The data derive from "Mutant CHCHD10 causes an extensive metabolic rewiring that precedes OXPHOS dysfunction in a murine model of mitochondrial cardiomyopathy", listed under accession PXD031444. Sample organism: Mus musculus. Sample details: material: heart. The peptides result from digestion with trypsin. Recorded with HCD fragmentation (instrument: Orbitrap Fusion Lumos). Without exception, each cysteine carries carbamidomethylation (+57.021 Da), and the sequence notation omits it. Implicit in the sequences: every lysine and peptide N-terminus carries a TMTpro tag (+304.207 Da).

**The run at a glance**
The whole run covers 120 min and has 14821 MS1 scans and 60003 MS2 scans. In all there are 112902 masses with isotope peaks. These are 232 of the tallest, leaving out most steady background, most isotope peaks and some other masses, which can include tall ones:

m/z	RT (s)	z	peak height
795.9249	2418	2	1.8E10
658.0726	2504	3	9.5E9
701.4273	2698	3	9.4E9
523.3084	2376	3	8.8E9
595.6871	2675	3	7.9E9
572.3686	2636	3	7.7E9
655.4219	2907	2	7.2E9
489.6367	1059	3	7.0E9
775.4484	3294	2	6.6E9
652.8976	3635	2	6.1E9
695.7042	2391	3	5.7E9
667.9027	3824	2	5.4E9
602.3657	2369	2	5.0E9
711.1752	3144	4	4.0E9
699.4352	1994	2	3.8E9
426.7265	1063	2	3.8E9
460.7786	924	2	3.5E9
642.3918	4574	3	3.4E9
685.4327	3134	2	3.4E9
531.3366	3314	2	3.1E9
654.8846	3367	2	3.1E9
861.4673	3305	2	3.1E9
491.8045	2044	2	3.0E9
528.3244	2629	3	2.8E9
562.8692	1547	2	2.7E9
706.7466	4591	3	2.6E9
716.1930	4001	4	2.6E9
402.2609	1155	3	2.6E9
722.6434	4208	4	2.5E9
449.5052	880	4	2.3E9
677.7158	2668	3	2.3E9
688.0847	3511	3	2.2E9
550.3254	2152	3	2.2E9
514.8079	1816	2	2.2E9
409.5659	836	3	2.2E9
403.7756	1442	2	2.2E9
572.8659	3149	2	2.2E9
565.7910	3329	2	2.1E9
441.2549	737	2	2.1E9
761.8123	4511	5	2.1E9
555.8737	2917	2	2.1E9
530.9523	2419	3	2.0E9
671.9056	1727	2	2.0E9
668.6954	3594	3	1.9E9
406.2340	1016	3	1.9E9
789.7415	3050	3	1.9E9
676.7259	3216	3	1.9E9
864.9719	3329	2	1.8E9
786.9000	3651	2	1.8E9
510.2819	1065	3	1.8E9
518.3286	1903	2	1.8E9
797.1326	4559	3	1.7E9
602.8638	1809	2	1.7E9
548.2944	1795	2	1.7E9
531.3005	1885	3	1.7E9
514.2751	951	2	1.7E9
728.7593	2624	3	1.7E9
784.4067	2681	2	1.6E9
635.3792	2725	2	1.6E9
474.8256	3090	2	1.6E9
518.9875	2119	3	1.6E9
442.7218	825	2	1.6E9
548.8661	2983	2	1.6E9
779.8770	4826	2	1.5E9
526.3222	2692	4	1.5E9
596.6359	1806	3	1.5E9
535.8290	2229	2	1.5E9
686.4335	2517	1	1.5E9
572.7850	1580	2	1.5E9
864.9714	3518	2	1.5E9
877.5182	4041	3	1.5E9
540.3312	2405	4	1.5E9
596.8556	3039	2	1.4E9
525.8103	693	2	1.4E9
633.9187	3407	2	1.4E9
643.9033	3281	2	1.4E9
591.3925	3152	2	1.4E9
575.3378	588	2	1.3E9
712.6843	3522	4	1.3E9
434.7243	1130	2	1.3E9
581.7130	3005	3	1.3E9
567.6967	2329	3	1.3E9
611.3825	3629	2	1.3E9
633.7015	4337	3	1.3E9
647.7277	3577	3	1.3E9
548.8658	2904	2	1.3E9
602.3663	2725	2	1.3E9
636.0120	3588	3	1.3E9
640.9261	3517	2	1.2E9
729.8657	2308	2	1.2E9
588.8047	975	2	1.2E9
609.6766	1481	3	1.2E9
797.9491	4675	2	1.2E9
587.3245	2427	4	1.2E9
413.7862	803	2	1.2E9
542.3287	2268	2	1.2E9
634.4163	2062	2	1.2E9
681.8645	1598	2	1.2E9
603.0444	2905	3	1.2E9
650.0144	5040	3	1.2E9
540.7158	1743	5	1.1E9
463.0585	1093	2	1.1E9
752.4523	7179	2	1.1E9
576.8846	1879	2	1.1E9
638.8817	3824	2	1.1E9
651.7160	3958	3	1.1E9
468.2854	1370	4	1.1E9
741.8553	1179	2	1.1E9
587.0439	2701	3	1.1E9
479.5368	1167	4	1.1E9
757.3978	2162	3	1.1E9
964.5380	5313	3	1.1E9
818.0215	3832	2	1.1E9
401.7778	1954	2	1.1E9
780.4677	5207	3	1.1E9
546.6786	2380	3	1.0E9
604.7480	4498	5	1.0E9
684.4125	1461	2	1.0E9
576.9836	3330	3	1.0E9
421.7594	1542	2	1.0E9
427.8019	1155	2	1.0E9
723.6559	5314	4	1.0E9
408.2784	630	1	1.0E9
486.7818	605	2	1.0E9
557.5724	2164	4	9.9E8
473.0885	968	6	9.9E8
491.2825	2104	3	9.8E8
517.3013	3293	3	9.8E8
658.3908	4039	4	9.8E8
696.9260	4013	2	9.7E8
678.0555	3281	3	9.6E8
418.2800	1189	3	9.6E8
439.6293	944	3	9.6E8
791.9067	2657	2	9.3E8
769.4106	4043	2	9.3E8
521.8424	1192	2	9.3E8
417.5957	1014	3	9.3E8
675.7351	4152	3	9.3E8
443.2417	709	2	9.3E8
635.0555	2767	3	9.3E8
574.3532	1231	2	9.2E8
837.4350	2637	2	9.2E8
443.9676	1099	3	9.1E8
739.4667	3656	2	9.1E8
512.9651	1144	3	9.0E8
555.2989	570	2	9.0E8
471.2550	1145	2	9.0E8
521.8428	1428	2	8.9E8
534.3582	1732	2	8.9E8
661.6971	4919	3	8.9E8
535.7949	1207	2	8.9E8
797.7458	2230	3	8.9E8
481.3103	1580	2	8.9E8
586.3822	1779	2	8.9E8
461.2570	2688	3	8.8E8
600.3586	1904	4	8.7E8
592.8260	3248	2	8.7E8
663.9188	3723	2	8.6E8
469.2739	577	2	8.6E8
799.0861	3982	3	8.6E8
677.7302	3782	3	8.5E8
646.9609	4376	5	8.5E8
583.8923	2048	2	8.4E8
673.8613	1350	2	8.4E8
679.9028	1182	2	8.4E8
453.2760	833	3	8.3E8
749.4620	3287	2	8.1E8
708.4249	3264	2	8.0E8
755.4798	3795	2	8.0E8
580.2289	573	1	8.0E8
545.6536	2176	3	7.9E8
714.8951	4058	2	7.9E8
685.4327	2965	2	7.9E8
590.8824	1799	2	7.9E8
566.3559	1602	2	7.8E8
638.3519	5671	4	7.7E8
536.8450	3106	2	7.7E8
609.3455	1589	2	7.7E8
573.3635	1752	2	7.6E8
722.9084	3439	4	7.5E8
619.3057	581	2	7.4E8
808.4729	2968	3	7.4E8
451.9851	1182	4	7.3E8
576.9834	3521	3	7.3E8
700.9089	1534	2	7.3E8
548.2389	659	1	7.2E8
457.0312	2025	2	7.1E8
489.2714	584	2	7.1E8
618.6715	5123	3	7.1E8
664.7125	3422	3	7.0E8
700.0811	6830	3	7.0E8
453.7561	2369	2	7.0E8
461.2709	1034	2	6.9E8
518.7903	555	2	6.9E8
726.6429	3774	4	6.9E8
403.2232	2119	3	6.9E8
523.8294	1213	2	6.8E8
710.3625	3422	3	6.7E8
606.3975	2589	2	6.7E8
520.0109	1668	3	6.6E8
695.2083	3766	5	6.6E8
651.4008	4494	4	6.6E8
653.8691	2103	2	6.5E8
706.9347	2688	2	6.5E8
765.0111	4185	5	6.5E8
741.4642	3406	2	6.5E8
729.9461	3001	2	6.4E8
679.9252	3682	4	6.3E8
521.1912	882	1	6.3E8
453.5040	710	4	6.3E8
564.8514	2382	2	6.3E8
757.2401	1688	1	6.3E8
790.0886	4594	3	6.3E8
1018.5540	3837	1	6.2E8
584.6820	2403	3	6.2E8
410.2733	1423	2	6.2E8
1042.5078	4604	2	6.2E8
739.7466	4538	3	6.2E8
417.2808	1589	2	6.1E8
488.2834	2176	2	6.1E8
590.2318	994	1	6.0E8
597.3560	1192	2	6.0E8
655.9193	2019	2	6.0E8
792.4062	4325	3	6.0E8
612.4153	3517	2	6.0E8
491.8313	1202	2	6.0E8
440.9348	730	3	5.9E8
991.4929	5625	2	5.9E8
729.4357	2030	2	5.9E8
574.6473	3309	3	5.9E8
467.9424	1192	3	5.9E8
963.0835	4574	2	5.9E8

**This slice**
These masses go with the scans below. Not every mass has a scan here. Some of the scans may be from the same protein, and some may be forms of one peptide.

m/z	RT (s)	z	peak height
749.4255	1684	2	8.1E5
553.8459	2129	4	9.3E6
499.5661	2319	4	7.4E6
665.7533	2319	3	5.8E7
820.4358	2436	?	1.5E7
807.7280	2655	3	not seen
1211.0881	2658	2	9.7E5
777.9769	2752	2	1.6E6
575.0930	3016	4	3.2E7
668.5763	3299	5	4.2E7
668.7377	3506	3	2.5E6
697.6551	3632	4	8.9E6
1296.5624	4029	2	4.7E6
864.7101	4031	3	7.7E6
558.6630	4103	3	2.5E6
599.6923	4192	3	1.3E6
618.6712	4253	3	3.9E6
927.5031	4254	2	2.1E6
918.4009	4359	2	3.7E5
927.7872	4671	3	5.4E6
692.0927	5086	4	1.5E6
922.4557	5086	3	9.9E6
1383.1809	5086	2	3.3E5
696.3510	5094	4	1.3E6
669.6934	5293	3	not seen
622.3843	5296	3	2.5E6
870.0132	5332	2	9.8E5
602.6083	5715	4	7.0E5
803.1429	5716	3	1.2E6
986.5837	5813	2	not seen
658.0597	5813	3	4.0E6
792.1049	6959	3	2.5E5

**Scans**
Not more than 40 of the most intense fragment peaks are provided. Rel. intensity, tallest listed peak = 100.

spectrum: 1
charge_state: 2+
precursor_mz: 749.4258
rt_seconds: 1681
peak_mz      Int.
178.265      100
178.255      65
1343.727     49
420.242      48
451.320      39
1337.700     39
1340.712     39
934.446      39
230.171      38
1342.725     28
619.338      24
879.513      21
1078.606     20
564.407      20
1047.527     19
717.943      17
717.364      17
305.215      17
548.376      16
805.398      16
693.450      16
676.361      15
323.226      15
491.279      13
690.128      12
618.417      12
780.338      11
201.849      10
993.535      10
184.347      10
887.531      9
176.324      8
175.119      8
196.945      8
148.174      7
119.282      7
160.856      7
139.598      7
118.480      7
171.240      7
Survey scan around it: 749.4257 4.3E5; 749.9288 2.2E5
Fragment annotation:
tag ion: 305.22
b1: 420.24
y1: 451.32
b2: 491.28
y2: 564.41
b3: 619.34
b4: 676.36
y3: 693.45
b5: 805.40
y5: 879.51
b6: 934.45
b7: 1047.53
y7: 1078.61
Call: DAQGEELK (secure, 99%)

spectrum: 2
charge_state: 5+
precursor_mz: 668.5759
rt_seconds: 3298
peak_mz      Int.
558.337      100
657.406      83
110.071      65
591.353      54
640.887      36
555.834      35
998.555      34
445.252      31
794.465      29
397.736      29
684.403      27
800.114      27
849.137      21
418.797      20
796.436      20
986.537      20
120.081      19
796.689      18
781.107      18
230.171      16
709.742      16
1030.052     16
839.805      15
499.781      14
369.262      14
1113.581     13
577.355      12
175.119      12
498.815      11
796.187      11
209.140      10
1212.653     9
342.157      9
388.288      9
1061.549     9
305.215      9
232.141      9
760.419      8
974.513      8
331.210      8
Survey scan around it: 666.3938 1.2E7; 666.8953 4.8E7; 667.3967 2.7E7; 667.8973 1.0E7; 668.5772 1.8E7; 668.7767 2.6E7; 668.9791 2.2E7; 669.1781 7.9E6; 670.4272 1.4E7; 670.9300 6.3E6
Fragment annotation:
imm(H): 110.07
imm(F): 120.08
y1: 175.12
y2: 232.14
tag ion: 305.22
y3: 331.21
internal GFH: 342.16
b1^2+: 369.26
y7^2+: 397.74
b2^2+: 418.80
y4: 445.25
b3^2+: 498.82
y9^2+: 499.78
b4^2+: 555.83
y5: 558.34
b5^2+: 591.35
b6^2+: 640.89
y6: 657.41
b7^2+: 684.40
b11^3+: 709.74
internal PDKD: 760.42
b13^3+: 781.11
y7: 794.47
b14^3+: 800.11
b15^3+: 849.14
internal PDKDVD: 974.51
y15^2+: 986.54
y9: 998.56
y16^2+: 1030.05
y10: 1113.58
y11: 1212.65
Call: KVCNAVSPDKDVDGFHVINVGR (secure, 99%)

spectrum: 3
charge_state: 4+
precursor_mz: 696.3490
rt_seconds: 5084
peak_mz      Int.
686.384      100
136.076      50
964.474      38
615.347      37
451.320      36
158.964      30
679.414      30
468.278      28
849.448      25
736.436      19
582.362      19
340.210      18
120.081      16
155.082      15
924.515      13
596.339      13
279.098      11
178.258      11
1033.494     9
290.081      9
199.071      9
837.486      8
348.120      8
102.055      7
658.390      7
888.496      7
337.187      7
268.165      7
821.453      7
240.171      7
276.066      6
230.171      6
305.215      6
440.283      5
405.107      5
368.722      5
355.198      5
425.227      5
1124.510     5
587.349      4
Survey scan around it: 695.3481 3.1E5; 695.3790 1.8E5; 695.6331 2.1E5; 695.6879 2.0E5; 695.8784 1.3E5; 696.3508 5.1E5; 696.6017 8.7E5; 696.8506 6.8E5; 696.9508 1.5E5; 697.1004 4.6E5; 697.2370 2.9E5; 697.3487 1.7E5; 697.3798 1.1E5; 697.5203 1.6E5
Fragment annotation:
imm(E): 102.06
imm(F): 120.08
imm(Y): 136.08
internal GP: 155.08
internal DC: 276.07
internal YD: 279.10
internal CE: 290.08
tag ion: 305.22
y3^2+: 340.21
y4^2+: 368.72
internal DCE: 405.11
a1: 440.28
y1: 451.32
b1: 468.28
y2: 582.36
a2: 587.35
b2: 615.35
a3: 658.39
y3: 679.41
b3: 686.38
y4: 736.44
a4: 821.45
y5: 837.49
b4: 849.45
y6: 924.52
b5: 964.47
b6: 1124.51
Call: YFAYDCESSFP[Oxidation]GISTGPMK with an M+1 precursor (favoured, 75%)

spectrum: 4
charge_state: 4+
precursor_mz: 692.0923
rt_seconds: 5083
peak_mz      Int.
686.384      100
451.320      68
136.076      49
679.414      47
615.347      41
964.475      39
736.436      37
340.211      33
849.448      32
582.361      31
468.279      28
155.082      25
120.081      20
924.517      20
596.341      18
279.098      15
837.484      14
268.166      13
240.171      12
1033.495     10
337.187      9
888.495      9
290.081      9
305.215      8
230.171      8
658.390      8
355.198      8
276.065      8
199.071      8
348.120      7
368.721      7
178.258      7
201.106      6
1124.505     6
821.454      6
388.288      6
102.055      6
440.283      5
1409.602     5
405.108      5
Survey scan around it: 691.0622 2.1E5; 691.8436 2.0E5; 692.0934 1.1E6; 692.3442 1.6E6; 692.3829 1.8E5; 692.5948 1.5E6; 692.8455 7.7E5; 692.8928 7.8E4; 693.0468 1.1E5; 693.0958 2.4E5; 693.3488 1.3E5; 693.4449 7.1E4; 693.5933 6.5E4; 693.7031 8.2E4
Fragment annotation:
imm(E): 102.06
imm(F): 120.08
imm(Y): 136.08
internal PG: 155.08
internal PGI: 268.17
internal DC: 276.07
internal YD: 279.10
internal CE: 290.08
tag ion: 305.22
y3^2+: 340.21
internal PGIS: 355.20
y4^2+: 368.72
internal DCE: 405.11
a1: 440.28
y1: 451.32
b1: 468.28
y2: 582.36
y9^2+: 596.34
b2: 615.35
a3: 658.39
y3: 679.41
b3: 686.38
y4: 736.44
a4: 821.45
y5: 837.48
b4: 849.45
y6: 924.52
b5: 964.48
b6: 1124.51
b9-H2O: 1409.60
Call: YFAYDCESSFPGISTGPMK (secure, 99%)

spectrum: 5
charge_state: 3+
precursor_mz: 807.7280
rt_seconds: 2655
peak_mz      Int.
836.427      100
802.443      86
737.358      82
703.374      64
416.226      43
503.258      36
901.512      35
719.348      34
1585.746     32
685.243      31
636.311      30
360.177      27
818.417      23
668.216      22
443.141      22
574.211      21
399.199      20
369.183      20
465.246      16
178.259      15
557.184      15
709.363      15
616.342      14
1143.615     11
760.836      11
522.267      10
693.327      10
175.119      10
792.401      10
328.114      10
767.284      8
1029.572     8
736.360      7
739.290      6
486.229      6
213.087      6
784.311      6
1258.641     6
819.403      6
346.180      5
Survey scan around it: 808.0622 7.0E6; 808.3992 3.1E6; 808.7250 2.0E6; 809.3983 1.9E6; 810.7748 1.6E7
Fragment annotation:
y1: 175.12
internal PD: 213.09
internal PDD: 328.11
y4-NH3: 399.20
y4: 416.23
internal PDDD: 443.14
b1: 465.25
y5-NH3: 486.23
y5: 503.26
b2: 522.27
internal PDDDN: 557.18
y6: 616.34
b3: 636.31
internal PDDDNQ: 685.24
y7: 703.37
a4: 709.36
b4-H2O: 719.35
b4: 737.36
y8: 802.44
b5-H2O: 818.42
b5-NH3: 819.40
b5: 836.43
y9: 901.51
y10: 1029.57
y11: 1143.62
y12: 1258.64
y15: 1585.75
Call: CGNTVPDDDNQVVSLSPGSR (secure, 99%)

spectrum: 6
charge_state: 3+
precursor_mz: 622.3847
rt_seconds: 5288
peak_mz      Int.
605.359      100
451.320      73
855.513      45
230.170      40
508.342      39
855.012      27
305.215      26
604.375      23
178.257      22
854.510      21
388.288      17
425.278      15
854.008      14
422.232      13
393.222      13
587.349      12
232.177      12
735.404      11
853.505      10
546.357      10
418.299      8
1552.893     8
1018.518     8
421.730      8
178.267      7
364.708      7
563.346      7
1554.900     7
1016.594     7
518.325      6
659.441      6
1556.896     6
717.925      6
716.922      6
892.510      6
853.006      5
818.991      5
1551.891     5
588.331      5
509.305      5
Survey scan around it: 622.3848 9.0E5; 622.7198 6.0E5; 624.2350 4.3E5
Fragment annotation:
tag ion: 305.22
b1: 418.30
y4^2+: 425.28
y1: 451.32
b2: 546.36
b3: 659.44
b6: 1016.59
Call: LQLLEDLERK (secure, 99%)

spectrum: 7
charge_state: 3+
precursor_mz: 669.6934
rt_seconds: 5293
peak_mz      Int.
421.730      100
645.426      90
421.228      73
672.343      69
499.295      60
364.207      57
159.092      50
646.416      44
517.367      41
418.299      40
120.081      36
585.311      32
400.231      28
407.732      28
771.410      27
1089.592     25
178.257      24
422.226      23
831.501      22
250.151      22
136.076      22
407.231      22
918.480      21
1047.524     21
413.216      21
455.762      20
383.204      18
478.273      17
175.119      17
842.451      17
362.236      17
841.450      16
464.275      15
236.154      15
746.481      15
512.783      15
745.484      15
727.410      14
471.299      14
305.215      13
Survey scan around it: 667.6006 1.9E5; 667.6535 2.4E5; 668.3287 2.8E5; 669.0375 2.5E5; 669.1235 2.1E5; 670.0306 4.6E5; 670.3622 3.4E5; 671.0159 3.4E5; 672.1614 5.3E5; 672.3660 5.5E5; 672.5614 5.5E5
Fragment annotation:
imm(F): 120.08
imm(W): 159.09
y1: 175.12
tag ion: 305.22
y3-NH3: 383.20
y3: 400.23
b1: 418.30
b2: 517.37
y5: 585.31
b3: 645.43
y6: 672.34
y7: 771.41
b4: 831.50
y8: 918.48
y9: 1047.52
b6: 1089.59
Call: LVQWEEFVSGQPQR (secure, 99%)

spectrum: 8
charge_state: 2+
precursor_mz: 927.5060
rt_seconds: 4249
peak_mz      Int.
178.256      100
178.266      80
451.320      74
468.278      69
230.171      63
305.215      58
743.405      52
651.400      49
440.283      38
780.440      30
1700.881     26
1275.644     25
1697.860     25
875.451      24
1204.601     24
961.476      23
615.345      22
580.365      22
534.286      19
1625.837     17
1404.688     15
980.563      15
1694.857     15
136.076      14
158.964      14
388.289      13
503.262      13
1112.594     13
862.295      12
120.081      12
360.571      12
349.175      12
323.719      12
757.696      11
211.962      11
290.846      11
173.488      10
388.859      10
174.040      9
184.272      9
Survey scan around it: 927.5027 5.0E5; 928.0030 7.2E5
Fragment annotation:
imm(F): 120.08
imm(Y): 136.08
tag ion: 305.22
a1: 440.28
y1: 451.32
b1: 468.28
y2: 580.37
b2: 615.35
y3: 651.40
b3: 743.41
y4: 780.44
b5: 961.48
y6: 980.56
Call: YFQMSLEAEK (secure, 99%)

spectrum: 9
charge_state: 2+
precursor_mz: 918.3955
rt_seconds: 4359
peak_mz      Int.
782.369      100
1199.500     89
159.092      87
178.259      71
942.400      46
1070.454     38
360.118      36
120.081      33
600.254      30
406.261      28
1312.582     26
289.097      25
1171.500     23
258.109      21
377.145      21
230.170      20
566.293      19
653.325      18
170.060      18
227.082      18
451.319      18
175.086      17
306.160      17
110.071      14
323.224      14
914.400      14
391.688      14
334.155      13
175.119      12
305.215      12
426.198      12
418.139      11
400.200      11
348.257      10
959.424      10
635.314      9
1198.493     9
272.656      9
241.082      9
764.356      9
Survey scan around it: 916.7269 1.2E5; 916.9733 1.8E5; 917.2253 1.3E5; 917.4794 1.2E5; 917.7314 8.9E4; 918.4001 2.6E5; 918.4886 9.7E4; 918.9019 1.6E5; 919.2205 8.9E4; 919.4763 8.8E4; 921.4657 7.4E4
Fragment annotation:
imm(F): 120.08
imm(W): 159.09
internal QE: 258.11
internal CQ: 289.10
tag ion: 305.22
internal FW-CO: 306.16
internal FW: 334.16
y3: 377.15
b1: 406.26
internal ECQ: 418.14
b2: 566.29
b3-H2O: 635.31
b3: 653.33
b4-H2O: 764.36
b4: 782.37
a5: 914.40
b5: 942.40
b6: 1070.45
a7: 1171.50
b7: 1199.50
b8: 1312.58
Call: TCSECQELFWGD (probable, 90%)

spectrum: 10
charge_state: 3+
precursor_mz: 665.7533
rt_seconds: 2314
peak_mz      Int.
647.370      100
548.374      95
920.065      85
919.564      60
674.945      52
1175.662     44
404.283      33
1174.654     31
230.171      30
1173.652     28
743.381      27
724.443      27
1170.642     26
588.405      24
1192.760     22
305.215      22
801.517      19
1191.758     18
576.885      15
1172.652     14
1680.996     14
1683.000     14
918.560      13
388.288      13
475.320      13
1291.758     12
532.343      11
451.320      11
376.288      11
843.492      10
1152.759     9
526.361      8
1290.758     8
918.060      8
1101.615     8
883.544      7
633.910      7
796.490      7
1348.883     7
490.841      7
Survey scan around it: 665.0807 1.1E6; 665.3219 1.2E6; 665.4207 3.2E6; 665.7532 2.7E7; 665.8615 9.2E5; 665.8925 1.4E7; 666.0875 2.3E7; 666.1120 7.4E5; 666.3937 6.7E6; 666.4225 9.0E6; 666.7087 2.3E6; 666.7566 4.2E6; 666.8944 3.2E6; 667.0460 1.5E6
Fragment annotation:
tag ion: 305.22
a1: 376.29
b1: 404.28
y1: 451.32
y3^2+: 490.84
y4^2+: 526.36
b2: 532.34
y2: 548.37
y5^2+: 576.89
b3: 647.37
y7^2+: 674.95
b8^2+: 724.44
y9^2+: 796.49
internal PVTAK: 801.52
b5: 843.49
y5: 1152.76
y7: 1348.88
Call: VQDPVTAKPK (secure, 99%)

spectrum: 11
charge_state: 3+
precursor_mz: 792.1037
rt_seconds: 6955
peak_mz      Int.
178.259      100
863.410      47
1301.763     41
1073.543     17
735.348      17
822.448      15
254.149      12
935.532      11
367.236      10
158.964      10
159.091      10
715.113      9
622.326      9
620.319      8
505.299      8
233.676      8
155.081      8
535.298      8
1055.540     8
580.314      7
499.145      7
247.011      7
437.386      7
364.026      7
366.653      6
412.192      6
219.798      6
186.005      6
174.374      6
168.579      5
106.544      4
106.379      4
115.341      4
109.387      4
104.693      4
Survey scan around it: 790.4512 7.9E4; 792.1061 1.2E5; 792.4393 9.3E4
Fragment annotation:
internal PG: 155.08
internal PGV: 254.15
internal LPGV: 367.24
b2: 505.30
y5: 535.30
b3: 620.32
y6: 622.33
b4: 735.35
y8: 822.45
b5: 863.41
y9: 935.53
b7-H2O: 1055.54
b7: 1073.54
y13: 1301.76
Call: AEDDQPLPGVLLSLSGGVFR (probable, 90%)

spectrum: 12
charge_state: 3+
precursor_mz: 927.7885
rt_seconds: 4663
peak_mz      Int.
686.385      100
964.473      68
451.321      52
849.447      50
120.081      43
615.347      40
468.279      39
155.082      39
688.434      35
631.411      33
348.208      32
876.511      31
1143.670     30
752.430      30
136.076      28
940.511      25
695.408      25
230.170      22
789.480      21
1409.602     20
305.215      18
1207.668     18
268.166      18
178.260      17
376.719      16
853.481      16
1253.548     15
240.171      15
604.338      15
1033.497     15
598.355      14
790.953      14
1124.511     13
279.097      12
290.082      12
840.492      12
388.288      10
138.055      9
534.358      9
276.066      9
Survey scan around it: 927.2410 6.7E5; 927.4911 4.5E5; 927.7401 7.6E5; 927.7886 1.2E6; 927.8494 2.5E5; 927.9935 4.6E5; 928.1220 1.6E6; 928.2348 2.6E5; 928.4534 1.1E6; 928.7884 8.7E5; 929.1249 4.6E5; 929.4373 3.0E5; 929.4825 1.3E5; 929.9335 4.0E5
Compared with scan 4, the neutral mass is about 16.00 Da heavier. Shared peaks include scan 4's b1, b2, b3, b4, b5, b6 and y1. Moved by the same mass, divided by the ion's charge: that scan's y2 to 598.36, y3 to 695.41, y3^2+ to 348.21, y4 to 752.43, y4^2+ to 376.72.
Fragment annotation:
imm(F): 120.08
imm(Y): 136.08
internal PG: 155.08
internal PGI: 268.17
internal DC: 276.07
internal YD: 279.10
internal CE: 290.08
tag ion: 305.22
y3^2+: 348.21
y4^2+: 376.72
y1: 451.32
b1: 468.28
y2-CH4SO: 534.36
y2: 598.36
y9^2+: 604.34
b2: 615.35
y3-CH4SO: 631.41
b3: 686.39
y4-CH4SO: 688.43
y3: 695.41
y4: 752.43
y5-CH4SO: 789.48
b4: 849.45
y5: 853.48
y6-CH4SO: 876.51
y6: 940.51
b5: 964.47
b6: 1124.51
y9-CH4SO: 1143.67
y9: 1207.67
b7: 1253.55
b9-H2O: 1409.60
Call: YFAYDCESSFPGISTGPM[Oxidation]K (secure, 99%)

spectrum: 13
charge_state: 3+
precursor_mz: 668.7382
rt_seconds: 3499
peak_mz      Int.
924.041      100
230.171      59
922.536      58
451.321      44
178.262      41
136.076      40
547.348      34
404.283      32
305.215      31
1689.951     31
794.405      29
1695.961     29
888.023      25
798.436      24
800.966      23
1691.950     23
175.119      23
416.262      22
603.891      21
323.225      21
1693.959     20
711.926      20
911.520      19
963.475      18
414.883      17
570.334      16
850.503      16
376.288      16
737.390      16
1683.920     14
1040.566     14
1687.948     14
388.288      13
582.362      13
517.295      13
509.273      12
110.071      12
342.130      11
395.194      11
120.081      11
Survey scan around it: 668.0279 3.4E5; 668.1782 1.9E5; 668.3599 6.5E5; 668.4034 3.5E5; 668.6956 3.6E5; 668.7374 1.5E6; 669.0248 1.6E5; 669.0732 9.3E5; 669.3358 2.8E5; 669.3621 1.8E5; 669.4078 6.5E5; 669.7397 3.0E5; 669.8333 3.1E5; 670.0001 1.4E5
Fragment annotation:
tag ion: 305.22
a1: 376.29
b1: 404.28
y1: 451.32
b4^2+: 547.35
y2: 582.36
b5^2+: 603.89
b7^2+: 711.93
y4: 798.44
y8^2+: 800.97
y5: 911.52
y6: 1040.57
Call: VKQELESMK (secure, 99%)

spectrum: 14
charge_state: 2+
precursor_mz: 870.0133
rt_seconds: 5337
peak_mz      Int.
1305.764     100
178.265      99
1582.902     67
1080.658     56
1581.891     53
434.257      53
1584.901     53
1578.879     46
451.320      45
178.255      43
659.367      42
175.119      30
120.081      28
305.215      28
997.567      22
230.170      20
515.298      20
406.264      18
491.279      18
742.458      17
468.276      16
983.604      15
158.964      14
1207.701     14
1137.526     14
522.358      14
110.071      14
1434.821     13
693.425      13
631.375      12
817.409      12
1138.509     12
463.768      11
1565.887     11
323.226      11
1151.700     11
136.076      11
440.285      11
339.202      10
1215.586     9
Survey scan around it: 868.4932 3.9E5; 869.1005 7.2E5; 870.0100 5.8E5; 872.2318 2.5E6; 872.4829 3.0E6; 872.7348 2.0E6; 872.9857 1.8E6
Fragment annotation:
imm(F): 120.08
y1: 175.12
tag ion: 305.22
internal APLG: 339.20
a1: 406.26
b1: 434.26
b2: 491.28
y4-NH3: 515.30
a4: 631.38
b4: 659.37
y6: 742.46
y9: 983.60
b8: 997.57
y10: 1080.66
y11: 1151.70
b10: 1207.70
y13: 1305.76
Call: EGPAPLGAPLPIFR (secure, 99%)

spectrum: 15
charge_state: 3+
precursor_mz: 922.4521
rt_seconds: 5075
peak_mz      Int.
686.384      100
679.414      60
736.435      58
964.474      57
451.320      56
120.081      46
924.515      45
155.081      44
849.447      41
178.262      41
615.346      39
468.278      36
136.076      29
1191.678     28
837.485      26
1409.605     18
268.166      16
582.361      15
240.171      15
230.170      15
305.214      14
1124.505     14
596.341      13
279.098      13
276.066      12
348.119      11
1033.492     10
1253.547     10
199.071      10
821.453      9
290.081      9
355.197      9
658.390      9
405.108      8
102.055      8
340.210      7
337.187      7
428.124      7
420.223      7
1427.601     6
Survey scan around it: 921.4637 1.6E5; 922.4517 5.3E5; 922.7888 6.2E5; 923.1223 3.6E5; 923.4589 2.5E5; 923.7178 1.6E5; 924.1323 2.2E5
The same neutral mass as scan 4, in a different charge state and at about the same time. The peaks in common include that scan's y1, y2, y3, y3^2+, y4, y5, y6 and y9^2+.
Fragment annotation:
imm(E): 102.06
imm(F): 120.08
imm(Y): 136.08
internal PG: 155.08
internal PGI: 268.17
internal DC: 276.07
internal YD: 279.10
internal CE: 290.08
tag ion: 305.21
y3^2+: 340.21
internal PGIS: 355.20
internal DCE: 405.11
y1: 451.32
b1: 468.28
y2: 582.36
y9^2+: 596.34
b2: 615.35
a3: 658.39
y3: 679.41
b3: 686.38
y4: 736.44
a4: 821.45
y5: 837.49
b4: 849.45
y6: 924.52
b5: 964.47
b6: 1124.51
y9: 1191.68
b7: 1253.55
b9-H2O: 1409.61
b9: 1427.60
Call: YFAYDCESSFPGISTGPMK (secure, 99%)

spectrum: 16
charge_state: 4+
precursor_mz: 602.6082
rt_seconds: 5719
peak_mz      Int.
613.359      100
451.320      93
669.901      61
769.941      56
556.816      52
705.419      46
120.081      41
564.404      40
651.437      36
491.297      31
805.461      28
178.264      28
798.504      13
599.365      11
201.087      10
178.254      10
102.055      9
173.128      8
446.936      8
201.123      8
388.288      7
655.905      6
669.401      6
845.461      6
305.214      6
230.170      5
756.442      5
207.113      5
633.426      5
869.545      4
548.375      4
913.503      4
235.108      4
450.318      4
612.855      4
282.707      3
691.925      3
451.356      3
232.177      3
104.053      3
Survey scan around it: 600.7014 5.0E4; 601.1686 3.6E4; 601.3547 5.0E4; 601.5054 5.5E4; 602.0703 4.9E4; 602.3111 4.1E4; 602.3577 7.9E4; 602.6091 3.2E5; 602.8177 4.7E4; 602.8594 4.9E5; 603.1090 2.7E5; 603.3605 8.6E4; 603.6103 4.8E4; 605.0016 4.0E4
Fragment annotation:
imm(E): 102.06
imm(M): 104.05
imm(F): 120.08
internal SL-CO: 173.13
internal AE: 201.09
internal SL: 201.12
internal FS-CO: 207.11
internal FS: 235.11
y2^2+: 282.71
tag ion: 305.21
y1: 451.32
b3^2+: 491.30
b4^2+: 556.82
y2: 564.40
b5^2+: 613.36
y3-H2O: 633.43
y3: 651.44
b6^2+: 669.90
b7^2+: 705.42
b8^2+: 769.94
y4: 798.50
b9^2+: 805.46
y5: 869.55
b11-H2O^2+: 913.50
Call: EKDMLLAEAFSLK (secure, 99%)

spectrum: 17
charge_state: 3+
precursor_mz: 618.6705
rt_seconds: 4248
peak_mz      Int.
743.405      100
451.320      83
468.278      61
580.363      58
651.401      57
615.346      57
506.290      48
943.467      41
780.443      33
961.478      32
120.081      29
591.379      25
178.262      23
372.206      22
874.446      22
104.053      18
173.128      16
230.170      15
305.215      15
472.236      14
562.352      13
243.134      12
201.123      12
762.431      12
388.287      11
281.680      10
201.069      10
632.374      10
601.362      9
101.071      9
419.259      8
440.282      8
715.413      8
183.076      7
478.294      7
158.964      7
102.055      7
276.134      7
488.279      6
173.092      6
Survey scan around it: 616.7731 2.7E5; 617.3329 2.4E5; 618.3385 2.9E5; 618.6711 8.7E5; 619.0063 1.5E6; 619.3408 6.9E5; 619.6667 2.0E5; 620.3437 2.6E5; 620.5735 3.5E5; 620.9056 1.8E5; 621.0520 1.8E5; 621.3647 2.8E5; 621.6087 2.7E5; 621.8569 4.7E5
The same neutral mass as scan 8, in a different charge state and at about the same time. Shared peaks include that scan's b1, b2, b3, b5, y1, y2, y3 and y4.
Fragment annotation:
imm(Q): 101.07
imm(E): 102.06
imm(M): 104.05
imm(F): 120.08
internal SL-CO: 173.13
internal SL: 201.12
internal LE: 243.13
internal FQ: 276.13
y2-H2O^2+: 281.68
tag ion: 305.22
a1: 440.28
y1: 451.32
b1: 468.28
y2-H2O: 562.35
y2: 580.36
b2: 615.35
y3: 651.40
a3: 715.41
b3: 743.41
y4-H2O: 762.43
y4: 780.44
b4: 874.45
b5-H2O: 943.47
b5: 961.48
Call: YFQMSLEAEK (secure, 99%)

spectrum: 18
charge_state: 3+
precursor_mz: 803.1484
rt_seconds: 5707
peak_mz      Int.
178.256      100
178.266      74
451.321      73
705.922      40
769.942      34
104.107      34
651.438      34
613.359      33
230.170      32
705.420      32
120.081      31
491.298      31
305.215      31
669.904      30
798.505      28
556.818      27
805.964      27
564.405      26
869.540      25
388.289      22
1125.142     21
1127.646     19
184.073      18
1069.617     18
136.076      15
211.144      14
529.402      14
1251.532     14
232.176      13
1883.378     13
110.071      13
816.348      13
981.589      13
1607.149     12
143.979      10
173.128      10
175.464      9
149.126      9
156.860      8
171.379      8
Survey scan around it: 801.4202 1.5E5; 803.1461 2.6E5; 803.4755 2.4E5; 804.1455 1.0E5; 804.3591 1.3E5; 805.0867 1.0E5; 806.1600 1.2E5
The same neutral mass as scan 16, in a different charge state and at about the same time. The peaks in common include that scan's b6^2+, b7^2+, b8^2+, y1, y2, y3, y4 and y5.
Fragment annotation:
imm(F): 120.08
tag ion: 305.22
y1: 451.32
b3^2+: 491.30
b4^2+: 556.82
y2: 564.41
b5^2+: 613.36
y3: 651.44
b6^2+: 669.90
b7^2+: 705.42
b7^2+ M+1: 705.92
b8^2+: 769.94
y4: 798.51
y5: 869.54
b3: 981.59
y7: 1069.62
Call: EKDMLLAEAFSLK (probable, 90%)

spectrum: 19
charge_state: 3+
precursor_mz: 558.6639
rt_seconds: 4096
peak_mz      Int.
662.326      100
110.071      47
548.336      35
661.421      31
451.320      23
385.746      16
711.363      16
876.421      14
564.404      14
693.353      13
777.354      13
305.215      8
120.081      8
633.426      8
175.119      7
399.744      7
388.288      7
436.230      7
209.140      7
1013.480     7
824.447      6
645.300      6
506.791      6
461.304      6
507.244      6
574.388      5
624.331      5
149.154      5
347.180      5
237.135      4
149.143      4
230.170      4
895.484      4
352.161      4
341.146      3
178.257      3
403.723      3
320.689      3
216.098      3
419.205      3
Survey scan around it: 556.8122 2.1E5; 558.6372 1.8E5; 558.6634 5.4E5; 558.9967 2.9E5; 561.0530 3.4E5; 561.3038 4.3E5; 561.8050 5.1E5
Fragment annotation:
imm(F): 120.08
tag ion: 305.22
y1: 451.32
y2: 564.40
b3: 624.33
b4-H2O: 693.35
b4: 711.36
b5: 824.45
b6: 895.48
Call: DGFSLASQLK (secure, 99%)

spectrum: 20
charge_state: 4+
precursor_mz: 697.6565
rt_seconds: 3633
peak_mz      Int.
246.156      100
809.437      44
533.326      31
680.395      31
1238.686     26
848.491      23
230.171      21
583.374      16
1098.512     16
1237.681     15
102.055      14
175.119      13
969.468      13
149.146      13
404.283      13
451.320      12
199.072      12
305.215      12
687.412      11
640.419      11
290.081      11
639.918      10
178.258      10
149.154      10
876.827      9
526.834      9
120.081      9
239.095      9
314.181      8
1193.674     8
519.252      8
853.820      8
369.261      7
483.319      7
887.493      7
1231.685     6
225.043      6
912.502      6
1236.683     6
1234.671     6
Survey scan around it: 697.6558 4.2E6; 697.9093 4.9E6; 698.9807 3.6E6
Fragment annotation:
imm(E): 102.06
y1: 175.12
y2: 246.16
tag ion: 305.22
b1^2+: 369.26
b3^2+: 483.32
y5: 519.25
b4^2+: 526.83
b5^2+: 583.37
b6^2+: 639.92
b6^2+ M+1: 640.42
Call: KVESLIAQKTEESADAR (secure, 99%)

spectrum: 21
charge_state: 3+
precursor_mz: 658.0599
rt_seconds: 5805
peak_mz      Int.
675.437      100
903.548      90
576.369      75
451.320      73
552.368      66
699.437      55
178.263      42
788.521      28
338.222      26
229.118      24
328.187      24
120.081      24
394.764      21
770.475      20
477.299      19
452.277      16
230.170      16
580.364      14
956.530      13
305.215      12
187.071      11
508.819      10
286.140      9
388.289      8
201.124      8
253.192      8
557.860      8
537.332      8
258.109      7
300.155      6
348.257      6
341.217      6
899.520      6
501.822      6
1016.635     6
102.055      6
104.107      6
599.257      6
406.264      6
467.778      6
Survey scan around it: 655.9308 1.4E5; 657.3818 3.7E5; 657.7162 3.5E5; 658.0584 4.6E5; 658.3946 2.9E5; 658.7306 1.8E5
Fragment annotation:
imm(E): 102.06
imm(F): 120.08
internal GE: 187.07
internal ID-CO: 201.12
internal ID: 229.12
internal GEA: 258.11
internal DLG: 286.14
internal LGE: 300.16
tag ion: 305.22
internal VID: 328.19
y3-H2O^2+: 341.22
b1: 406.26
y1: 451.32
b2: 477.30
y2: 552.37
b3: 576.37
b4: 675.44
y3: 699.44
y4: 770.48
b5: 788.52
y5: 899.52
b6: 903.55
y6: 956.53
b7: 1016.64
Call: TAVVIDLGEAFTK (secure, 99%)

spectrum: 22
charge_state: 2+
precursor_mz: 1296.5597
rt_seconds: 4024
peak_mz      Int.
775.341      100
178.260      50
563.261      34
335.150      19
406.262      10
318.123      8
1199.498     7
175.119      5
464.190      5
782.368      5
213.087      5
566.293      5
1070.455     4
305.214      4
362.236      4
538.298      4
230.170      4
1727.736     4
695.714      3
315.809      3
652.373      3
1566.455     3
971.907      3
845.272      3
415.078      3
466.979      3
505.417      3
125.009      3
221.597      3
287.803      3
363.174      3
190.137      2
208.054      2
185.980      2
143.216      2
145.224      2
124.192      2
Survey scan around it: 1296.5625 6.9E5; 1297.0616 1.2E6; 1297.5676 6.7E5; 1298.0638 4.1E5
Against scan 9, this peptide measures about 756.33 Da heavier. Shared peaks include scan 9's b1, b2, b4, b6 and b7.
Fragment annotation:
y1: 175.12
internal DP: 213.09
tag ion: 305.21
y2-NH3: 318.12
y2: 335.15
b1: 406.26
y3: 464.19
a2: 538.30
y4: 563.26
b2: 566.29
y6: 775.34
b4: 782.37
b6: 1070.46
b7: 1199.50
Call: TCSECQELFWGDPDVECR (secure, 99%)

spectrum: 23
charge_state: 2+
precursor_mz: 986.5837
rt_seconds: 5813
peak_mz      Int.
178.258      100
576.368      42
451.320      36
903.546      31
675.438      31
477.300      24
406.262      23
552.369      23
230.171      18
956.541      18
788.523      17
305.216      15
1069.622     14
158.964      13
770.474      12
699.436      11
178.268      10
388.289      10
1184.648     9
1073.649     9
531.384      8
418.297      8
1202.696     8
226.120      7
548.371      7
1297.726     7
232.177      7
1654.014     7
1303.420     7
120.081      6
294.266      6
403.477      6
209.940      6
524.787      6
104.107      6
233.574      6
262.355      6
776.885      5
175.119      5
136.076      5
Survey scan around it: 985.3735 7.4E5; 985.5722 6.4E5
The same neutral mass as scan 21, at another charge and at about the same time. The peaks in common include that scan's b4, b5, b6, y1, y2, y3, y4 and y6.
Fragment annotation:
imm(F): 120.08
tag ion: 305.22
b1: 406.26
y1: 451.32
b2: 477.30
a3: 548.37
y2: 552.37
b3: 576.37
b4: 675.44
y3: 699.44
y4: 770.47
b5: 788.52
b6: 903.55
y6: 956.54
y7: 1069.62
b8: 1073.65
y8: 1184.65
b9: 1202.70
y9: 1297.73
Call: TAVVIDLGEAFTK (secure, 99%)

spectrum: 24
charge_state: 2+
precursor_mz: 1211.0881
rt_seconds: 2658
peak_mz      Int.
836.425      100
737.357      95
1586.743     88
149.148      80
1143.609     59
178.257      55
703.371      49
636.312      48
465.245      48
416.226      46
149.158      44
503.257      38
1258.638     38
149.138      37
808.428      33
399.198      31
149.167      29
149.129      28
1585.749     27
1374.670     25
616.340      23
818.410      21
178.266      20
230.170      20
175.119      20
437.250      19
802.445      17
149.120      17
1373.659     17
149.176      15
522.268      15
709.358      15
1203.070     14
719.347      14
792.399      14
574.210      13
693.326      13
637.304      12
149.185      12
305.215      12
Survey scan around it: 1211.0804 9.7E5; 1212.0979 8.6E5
Same neutral mass as scan 5, in a different charge state and at about the same time. Shared peaks include that scan's y4, y5, y6, y7, y8, y11, y12 and y15.
Fragment annotation:
y1: 175.12
tag ion: 305.22
y4-NH3: 399.20
y4: 416.23
a1: 437.25
b1: 465.25
y5: 503.26
b2: 522.27
y6: 616.34
b3: 636.31
y7: 703.37
a4: 709.36
b4-H2O: 719.35
b4: 737.36
y8: 802.45
a5: 808.43
b5-H2O: 818.41
b5: 836.43
y11: 1143.61
y12: 1258.64
y13: 1373.66
y13 M+1: 1374.67
y15: 1585.75
Call: CGNTVPDDDNQVVSLSPGSR (secure, 99%)

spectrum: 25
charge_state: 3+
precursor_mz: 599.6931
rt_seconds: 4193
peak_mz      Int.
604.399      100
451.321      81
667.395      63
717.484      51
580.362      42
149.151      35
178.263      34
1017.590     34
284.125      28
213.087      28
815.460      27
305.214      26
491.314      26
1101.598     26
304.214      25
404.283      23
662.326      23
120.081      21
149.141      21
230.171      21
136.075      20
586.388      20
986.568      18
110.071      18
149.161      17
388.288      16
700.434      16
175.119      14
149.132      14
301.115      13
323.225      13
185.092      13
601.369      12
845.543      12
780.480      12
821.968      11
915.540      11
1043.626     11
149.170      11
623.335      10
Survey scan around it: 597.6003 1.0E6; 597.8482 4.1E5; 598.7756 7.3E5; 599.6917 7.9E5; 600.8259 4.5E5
Fragment annotation:
internal QGD: 301.12
tag ion: 305.21
b1: 404.28
y1: 451.32
b2: 491.31
y2: 580.36
b3-H2O: 586.39
b3: 604.40
y3: 667.40
b4: 717.48
y4: 780.48
b5: 845.54
b7: 1017.59
Call: VSLLQGDLSEK (secure, 99%)

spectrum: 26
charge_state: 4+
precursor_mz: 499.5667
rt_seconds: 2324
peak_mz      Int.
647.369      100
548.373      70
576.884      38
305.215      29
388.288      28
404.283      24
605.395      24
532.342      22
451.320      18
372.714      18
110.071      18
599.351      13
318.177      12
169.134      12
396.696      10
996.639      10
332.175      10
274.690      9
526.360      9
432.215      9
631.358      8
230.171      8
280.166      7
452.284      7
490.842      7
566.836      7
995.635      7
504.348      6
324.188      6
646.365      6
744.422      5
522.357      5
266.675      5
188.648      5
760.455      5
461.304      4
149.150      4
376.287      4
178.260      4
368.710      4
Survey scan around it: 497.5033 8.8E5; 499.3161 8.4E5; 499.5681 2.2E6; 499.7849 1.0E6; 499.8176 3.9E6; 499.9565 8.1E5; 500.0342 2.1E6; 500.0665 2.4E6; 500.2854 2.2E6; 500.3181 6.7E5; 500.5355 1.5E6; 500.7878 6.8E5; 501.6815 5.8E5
The same neutral mass as scan 10, at another charge and at about the same time. Recurring here: scan 10's b1, b2, b3, y1, y2, y3^2+, y4^2+ and y5^2+.
Fragment annotation:
y2^2+: 274.69
tag ion: 305.22
a1: 376.29
b1: 404.28
y1: 451.32
y3^2+: 490.84
a2: 504.35
y4^2+: 526.36
b2: 532.34
y2: 548.37
y5^2+: 576.88
internal TAK: 605.40
b3: 647.37
b4: 744.42
Call: VQDPVTAKPK (secure, 99%)

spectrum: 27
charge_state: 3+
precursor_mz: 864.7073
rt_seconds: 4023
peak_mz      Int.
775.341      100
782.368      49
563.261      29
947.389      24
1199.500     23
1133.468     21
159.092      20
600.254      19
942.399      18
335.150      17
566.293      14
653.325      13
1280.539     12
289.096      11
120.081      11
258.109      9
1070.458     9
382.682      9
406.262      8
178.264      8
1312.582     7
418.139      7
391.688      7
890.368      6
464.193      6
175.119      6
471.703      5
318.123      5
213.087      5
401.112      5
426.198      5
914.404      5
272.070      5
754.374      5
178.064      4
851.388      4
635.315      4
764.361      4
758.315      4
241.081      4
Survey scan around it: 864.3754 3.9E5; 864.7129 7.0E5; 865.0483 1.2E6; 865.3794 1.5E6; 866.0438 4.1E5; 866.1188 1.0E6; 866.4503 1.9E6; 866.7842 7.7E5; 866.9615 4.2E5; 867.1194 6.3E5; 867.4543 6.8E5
Same neutral mass as scan 22, in a different charge state and at about the same time. Recurring here: scan 22's b4, b6, b7, y1, y2, y3, y4 and y6.
Fragment annotation:
imm(F): 120.08
imm(W): 159.09
y1: 175.12
internal DP: 213.09
internal QE: 258.11
internal CQ: 289.10
y2-NH3: 318.12
y2: 335.15
b1: 406.26
internal ECQ: 418.14
y3: 464.19
y4: 563.26
b2: 566.29
b3-H2O: 635.32
b3: 653.33
a4: 754.37
y6-NH3: 758.32
b4-H2O: 764.36
y6: 775.34
b4: 782.37
y7: 890.37
a5: 914.40
b5: 942.40
y8: 947.39
b6: 1070.46
y9: 1133.47
b7: 1199.50
y10: 1280.54
b8: 1312.58
Call: TCSECQELFWGDPDVECR (secure, 99%)

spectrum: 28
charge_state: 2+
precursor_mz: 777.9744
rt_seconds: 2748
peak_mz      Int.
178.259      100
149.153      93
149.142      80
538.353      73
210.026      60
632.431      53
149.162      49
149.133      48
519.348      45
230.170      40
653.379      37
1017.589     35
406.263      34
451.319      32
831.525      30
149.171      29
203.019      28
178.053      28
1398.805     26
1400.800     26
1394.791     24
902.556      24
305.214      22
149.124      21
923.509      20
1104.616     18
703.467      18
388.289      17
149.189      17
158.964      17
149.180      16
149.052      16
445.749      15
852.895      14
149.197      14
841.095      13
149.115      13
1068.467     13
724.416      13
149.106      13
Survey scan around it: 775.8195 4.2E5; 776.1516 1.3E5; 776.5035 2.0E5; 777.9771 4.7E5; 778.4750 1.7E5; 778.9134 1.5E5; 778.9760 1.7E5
Fragment annotation:
tag ion: 305.21
b1: 406.26
y1: 451.32
b2: 519.35
y2: 538.35
b3: 632.43
y3: 653.38
b4: 703.47
y4: 724.42
b5: 831.53
b6: 902.56
y6: 923.51
b7: 1017.59
b8: 1104.62
Call: TLLAQAN[Deamidated]SK (secure, 99%)

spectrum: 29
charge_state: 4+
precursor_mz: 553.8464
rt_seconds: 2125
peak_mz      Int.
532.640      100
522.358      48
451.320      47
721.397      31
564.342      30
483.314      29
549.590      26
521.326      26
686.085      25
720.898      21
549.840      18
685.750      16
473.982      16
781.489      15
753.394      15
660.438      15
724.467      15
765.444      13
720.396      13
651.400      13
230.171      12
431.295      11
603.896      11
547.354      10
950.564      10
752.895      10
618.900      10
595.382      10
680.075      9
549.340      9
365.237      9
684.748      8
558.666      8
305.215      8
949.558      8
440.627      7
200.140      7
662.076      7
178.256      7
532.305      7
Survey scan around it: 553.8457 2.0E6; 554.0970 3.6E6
Fragment annotation:
tag ion: 305.22
b4^3+: 365.24
b6^3+: 440.63
y1: 451.32
b7^3+: 483.31
b8^3+: 521.33
y2: 522.36
b4^2+: 547.35
parent-H2O^4+: 549.34
parent-NH3^4+: 549.59
parent-NH3^4+ M+1: 549.84
b9^3+: 564.34
b5-NH3^2+: 595.38
b5^2+: 603.90
y3: 651.40
b6^2+: 660.44
b7^2+: 724.47
y4: 765.44
b8^2+: 781.49
Call: RKAELLQNEAK (secure, 99%)

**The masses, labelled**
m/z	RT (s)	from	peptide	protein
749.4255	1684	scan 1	DAQGEELK	Erc1
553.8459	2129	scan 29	RKAELLQNEAK	Lamb1
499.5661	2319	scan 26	VQDPVTAKPK	Mthfd2
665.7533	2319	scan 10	VQDPVTAKPK	Mthfd2
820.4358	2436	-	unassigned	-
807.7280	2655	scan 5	CGNTVPDDDNQVVSLSPGSR	Lamb1
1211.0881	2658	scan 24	CGNTVPDDDNQVVSLSPGSR	Lamb1
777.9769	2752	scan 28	TLLAQAN[Deamidated]SK	Lamb1
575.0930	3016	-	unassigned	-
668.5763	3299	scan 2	KVCNAVSPDKDVDGFHVINVGR	Mthfd2
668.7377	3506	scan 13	VKQELESMK	Erc1
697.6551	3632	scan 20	KVESLIAQKTEESADAR	Lamb1
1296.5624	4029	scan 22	TCSECQELFWGDPDVECR	Lamb1
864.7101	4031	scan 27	TCSECQELFWGDPDVECR	Lamb1
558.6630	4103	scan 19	DGFSLASQLK	Myo18a
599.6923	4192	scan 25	VSLLQGDLSEK	Erc1
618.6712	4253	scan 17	YFQMSLEAEK	Lamb1
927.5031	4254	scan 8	YFQMSLEAEK	Lamb1
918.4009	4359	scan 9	TCSECQELFWGD	Lamb1
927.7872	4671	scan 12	YFAYDCESSFPGISTGPM[Oxidation]K	Lamb1
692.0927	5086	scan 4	YFAYDCESSFPGISTGPMK	Lamb1
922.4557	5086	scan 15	YFAYDCESSFPGISTGPMK	Lamb1
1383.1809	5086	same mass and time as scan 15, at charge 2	YFAYDCESSFPGISTGPMK	Lamb1
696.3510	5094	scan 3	YFAYDCESSFP[Oxidation]GISTGPMK with an M+1 precursor (uncertain)	Lamb1, if the peptide is right
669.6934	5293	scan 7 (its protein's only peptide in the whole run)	LVQWEEFVSGQPQR	Bloc1s5 (rests on one peptide)
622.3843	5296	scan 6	LQLLEDLERK	Lamb1
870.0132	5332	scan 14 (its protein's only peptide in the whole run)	EGPAPLGAPLPIFR	Fads3 (rests on one peptide)
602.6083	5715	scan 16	EKDMLLAEAFSLK	Myo18a
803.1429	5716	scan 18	EKDMLLAEAFSLK	Myo18a
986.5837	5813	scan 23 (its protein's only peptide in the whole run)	TAVVIDLGEAFTK	Actr10 (rests on one peptide)
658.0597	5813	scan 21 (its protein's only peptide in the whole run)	TAVVIDLGEAFTK	Actr10 (rests on one peptide)
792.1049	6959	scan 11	AEDDQPLPGVLLSLSGGVFR	Nomo1

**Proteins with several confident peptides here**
- Scans 1, 13 and 25: 3 peptides of ELKS/Rab6-interacting/CAST family member 1 (Erc1, Q99MI1). These scans cover residues 451-458, 661-671 and 888-896 of its 1120 residues.
- Scans 2, 10 and 26: 2 peptides of Bifunctional methylenetetrahydrofolate dehydrogenase/cyclohydrolase, mitochondrial (Mthfd2, P18155). These scans cover residues 143-164 and 279-288 of its 350 residues.
- Scans 4, 5, 6, 8, 9, 12, 15, 17, 20, 22, 24, 27, 28 and 29: 9 peptides of Laminin subunit beta-1 (Lamb1, P02469). These scans cover residues 165-183, 643-662, 1113-1130, 1324-1333 and 1700-1746 of its 1786 residues. Scan 3 may belong here too.
- Scans 16, 18 and 19: 2 peptides of Unconventional myosin-XVIIIa (Myo18a, Q9JMH9). These scans cover residues 358-367 and 1483-1495 of its 2050 residues.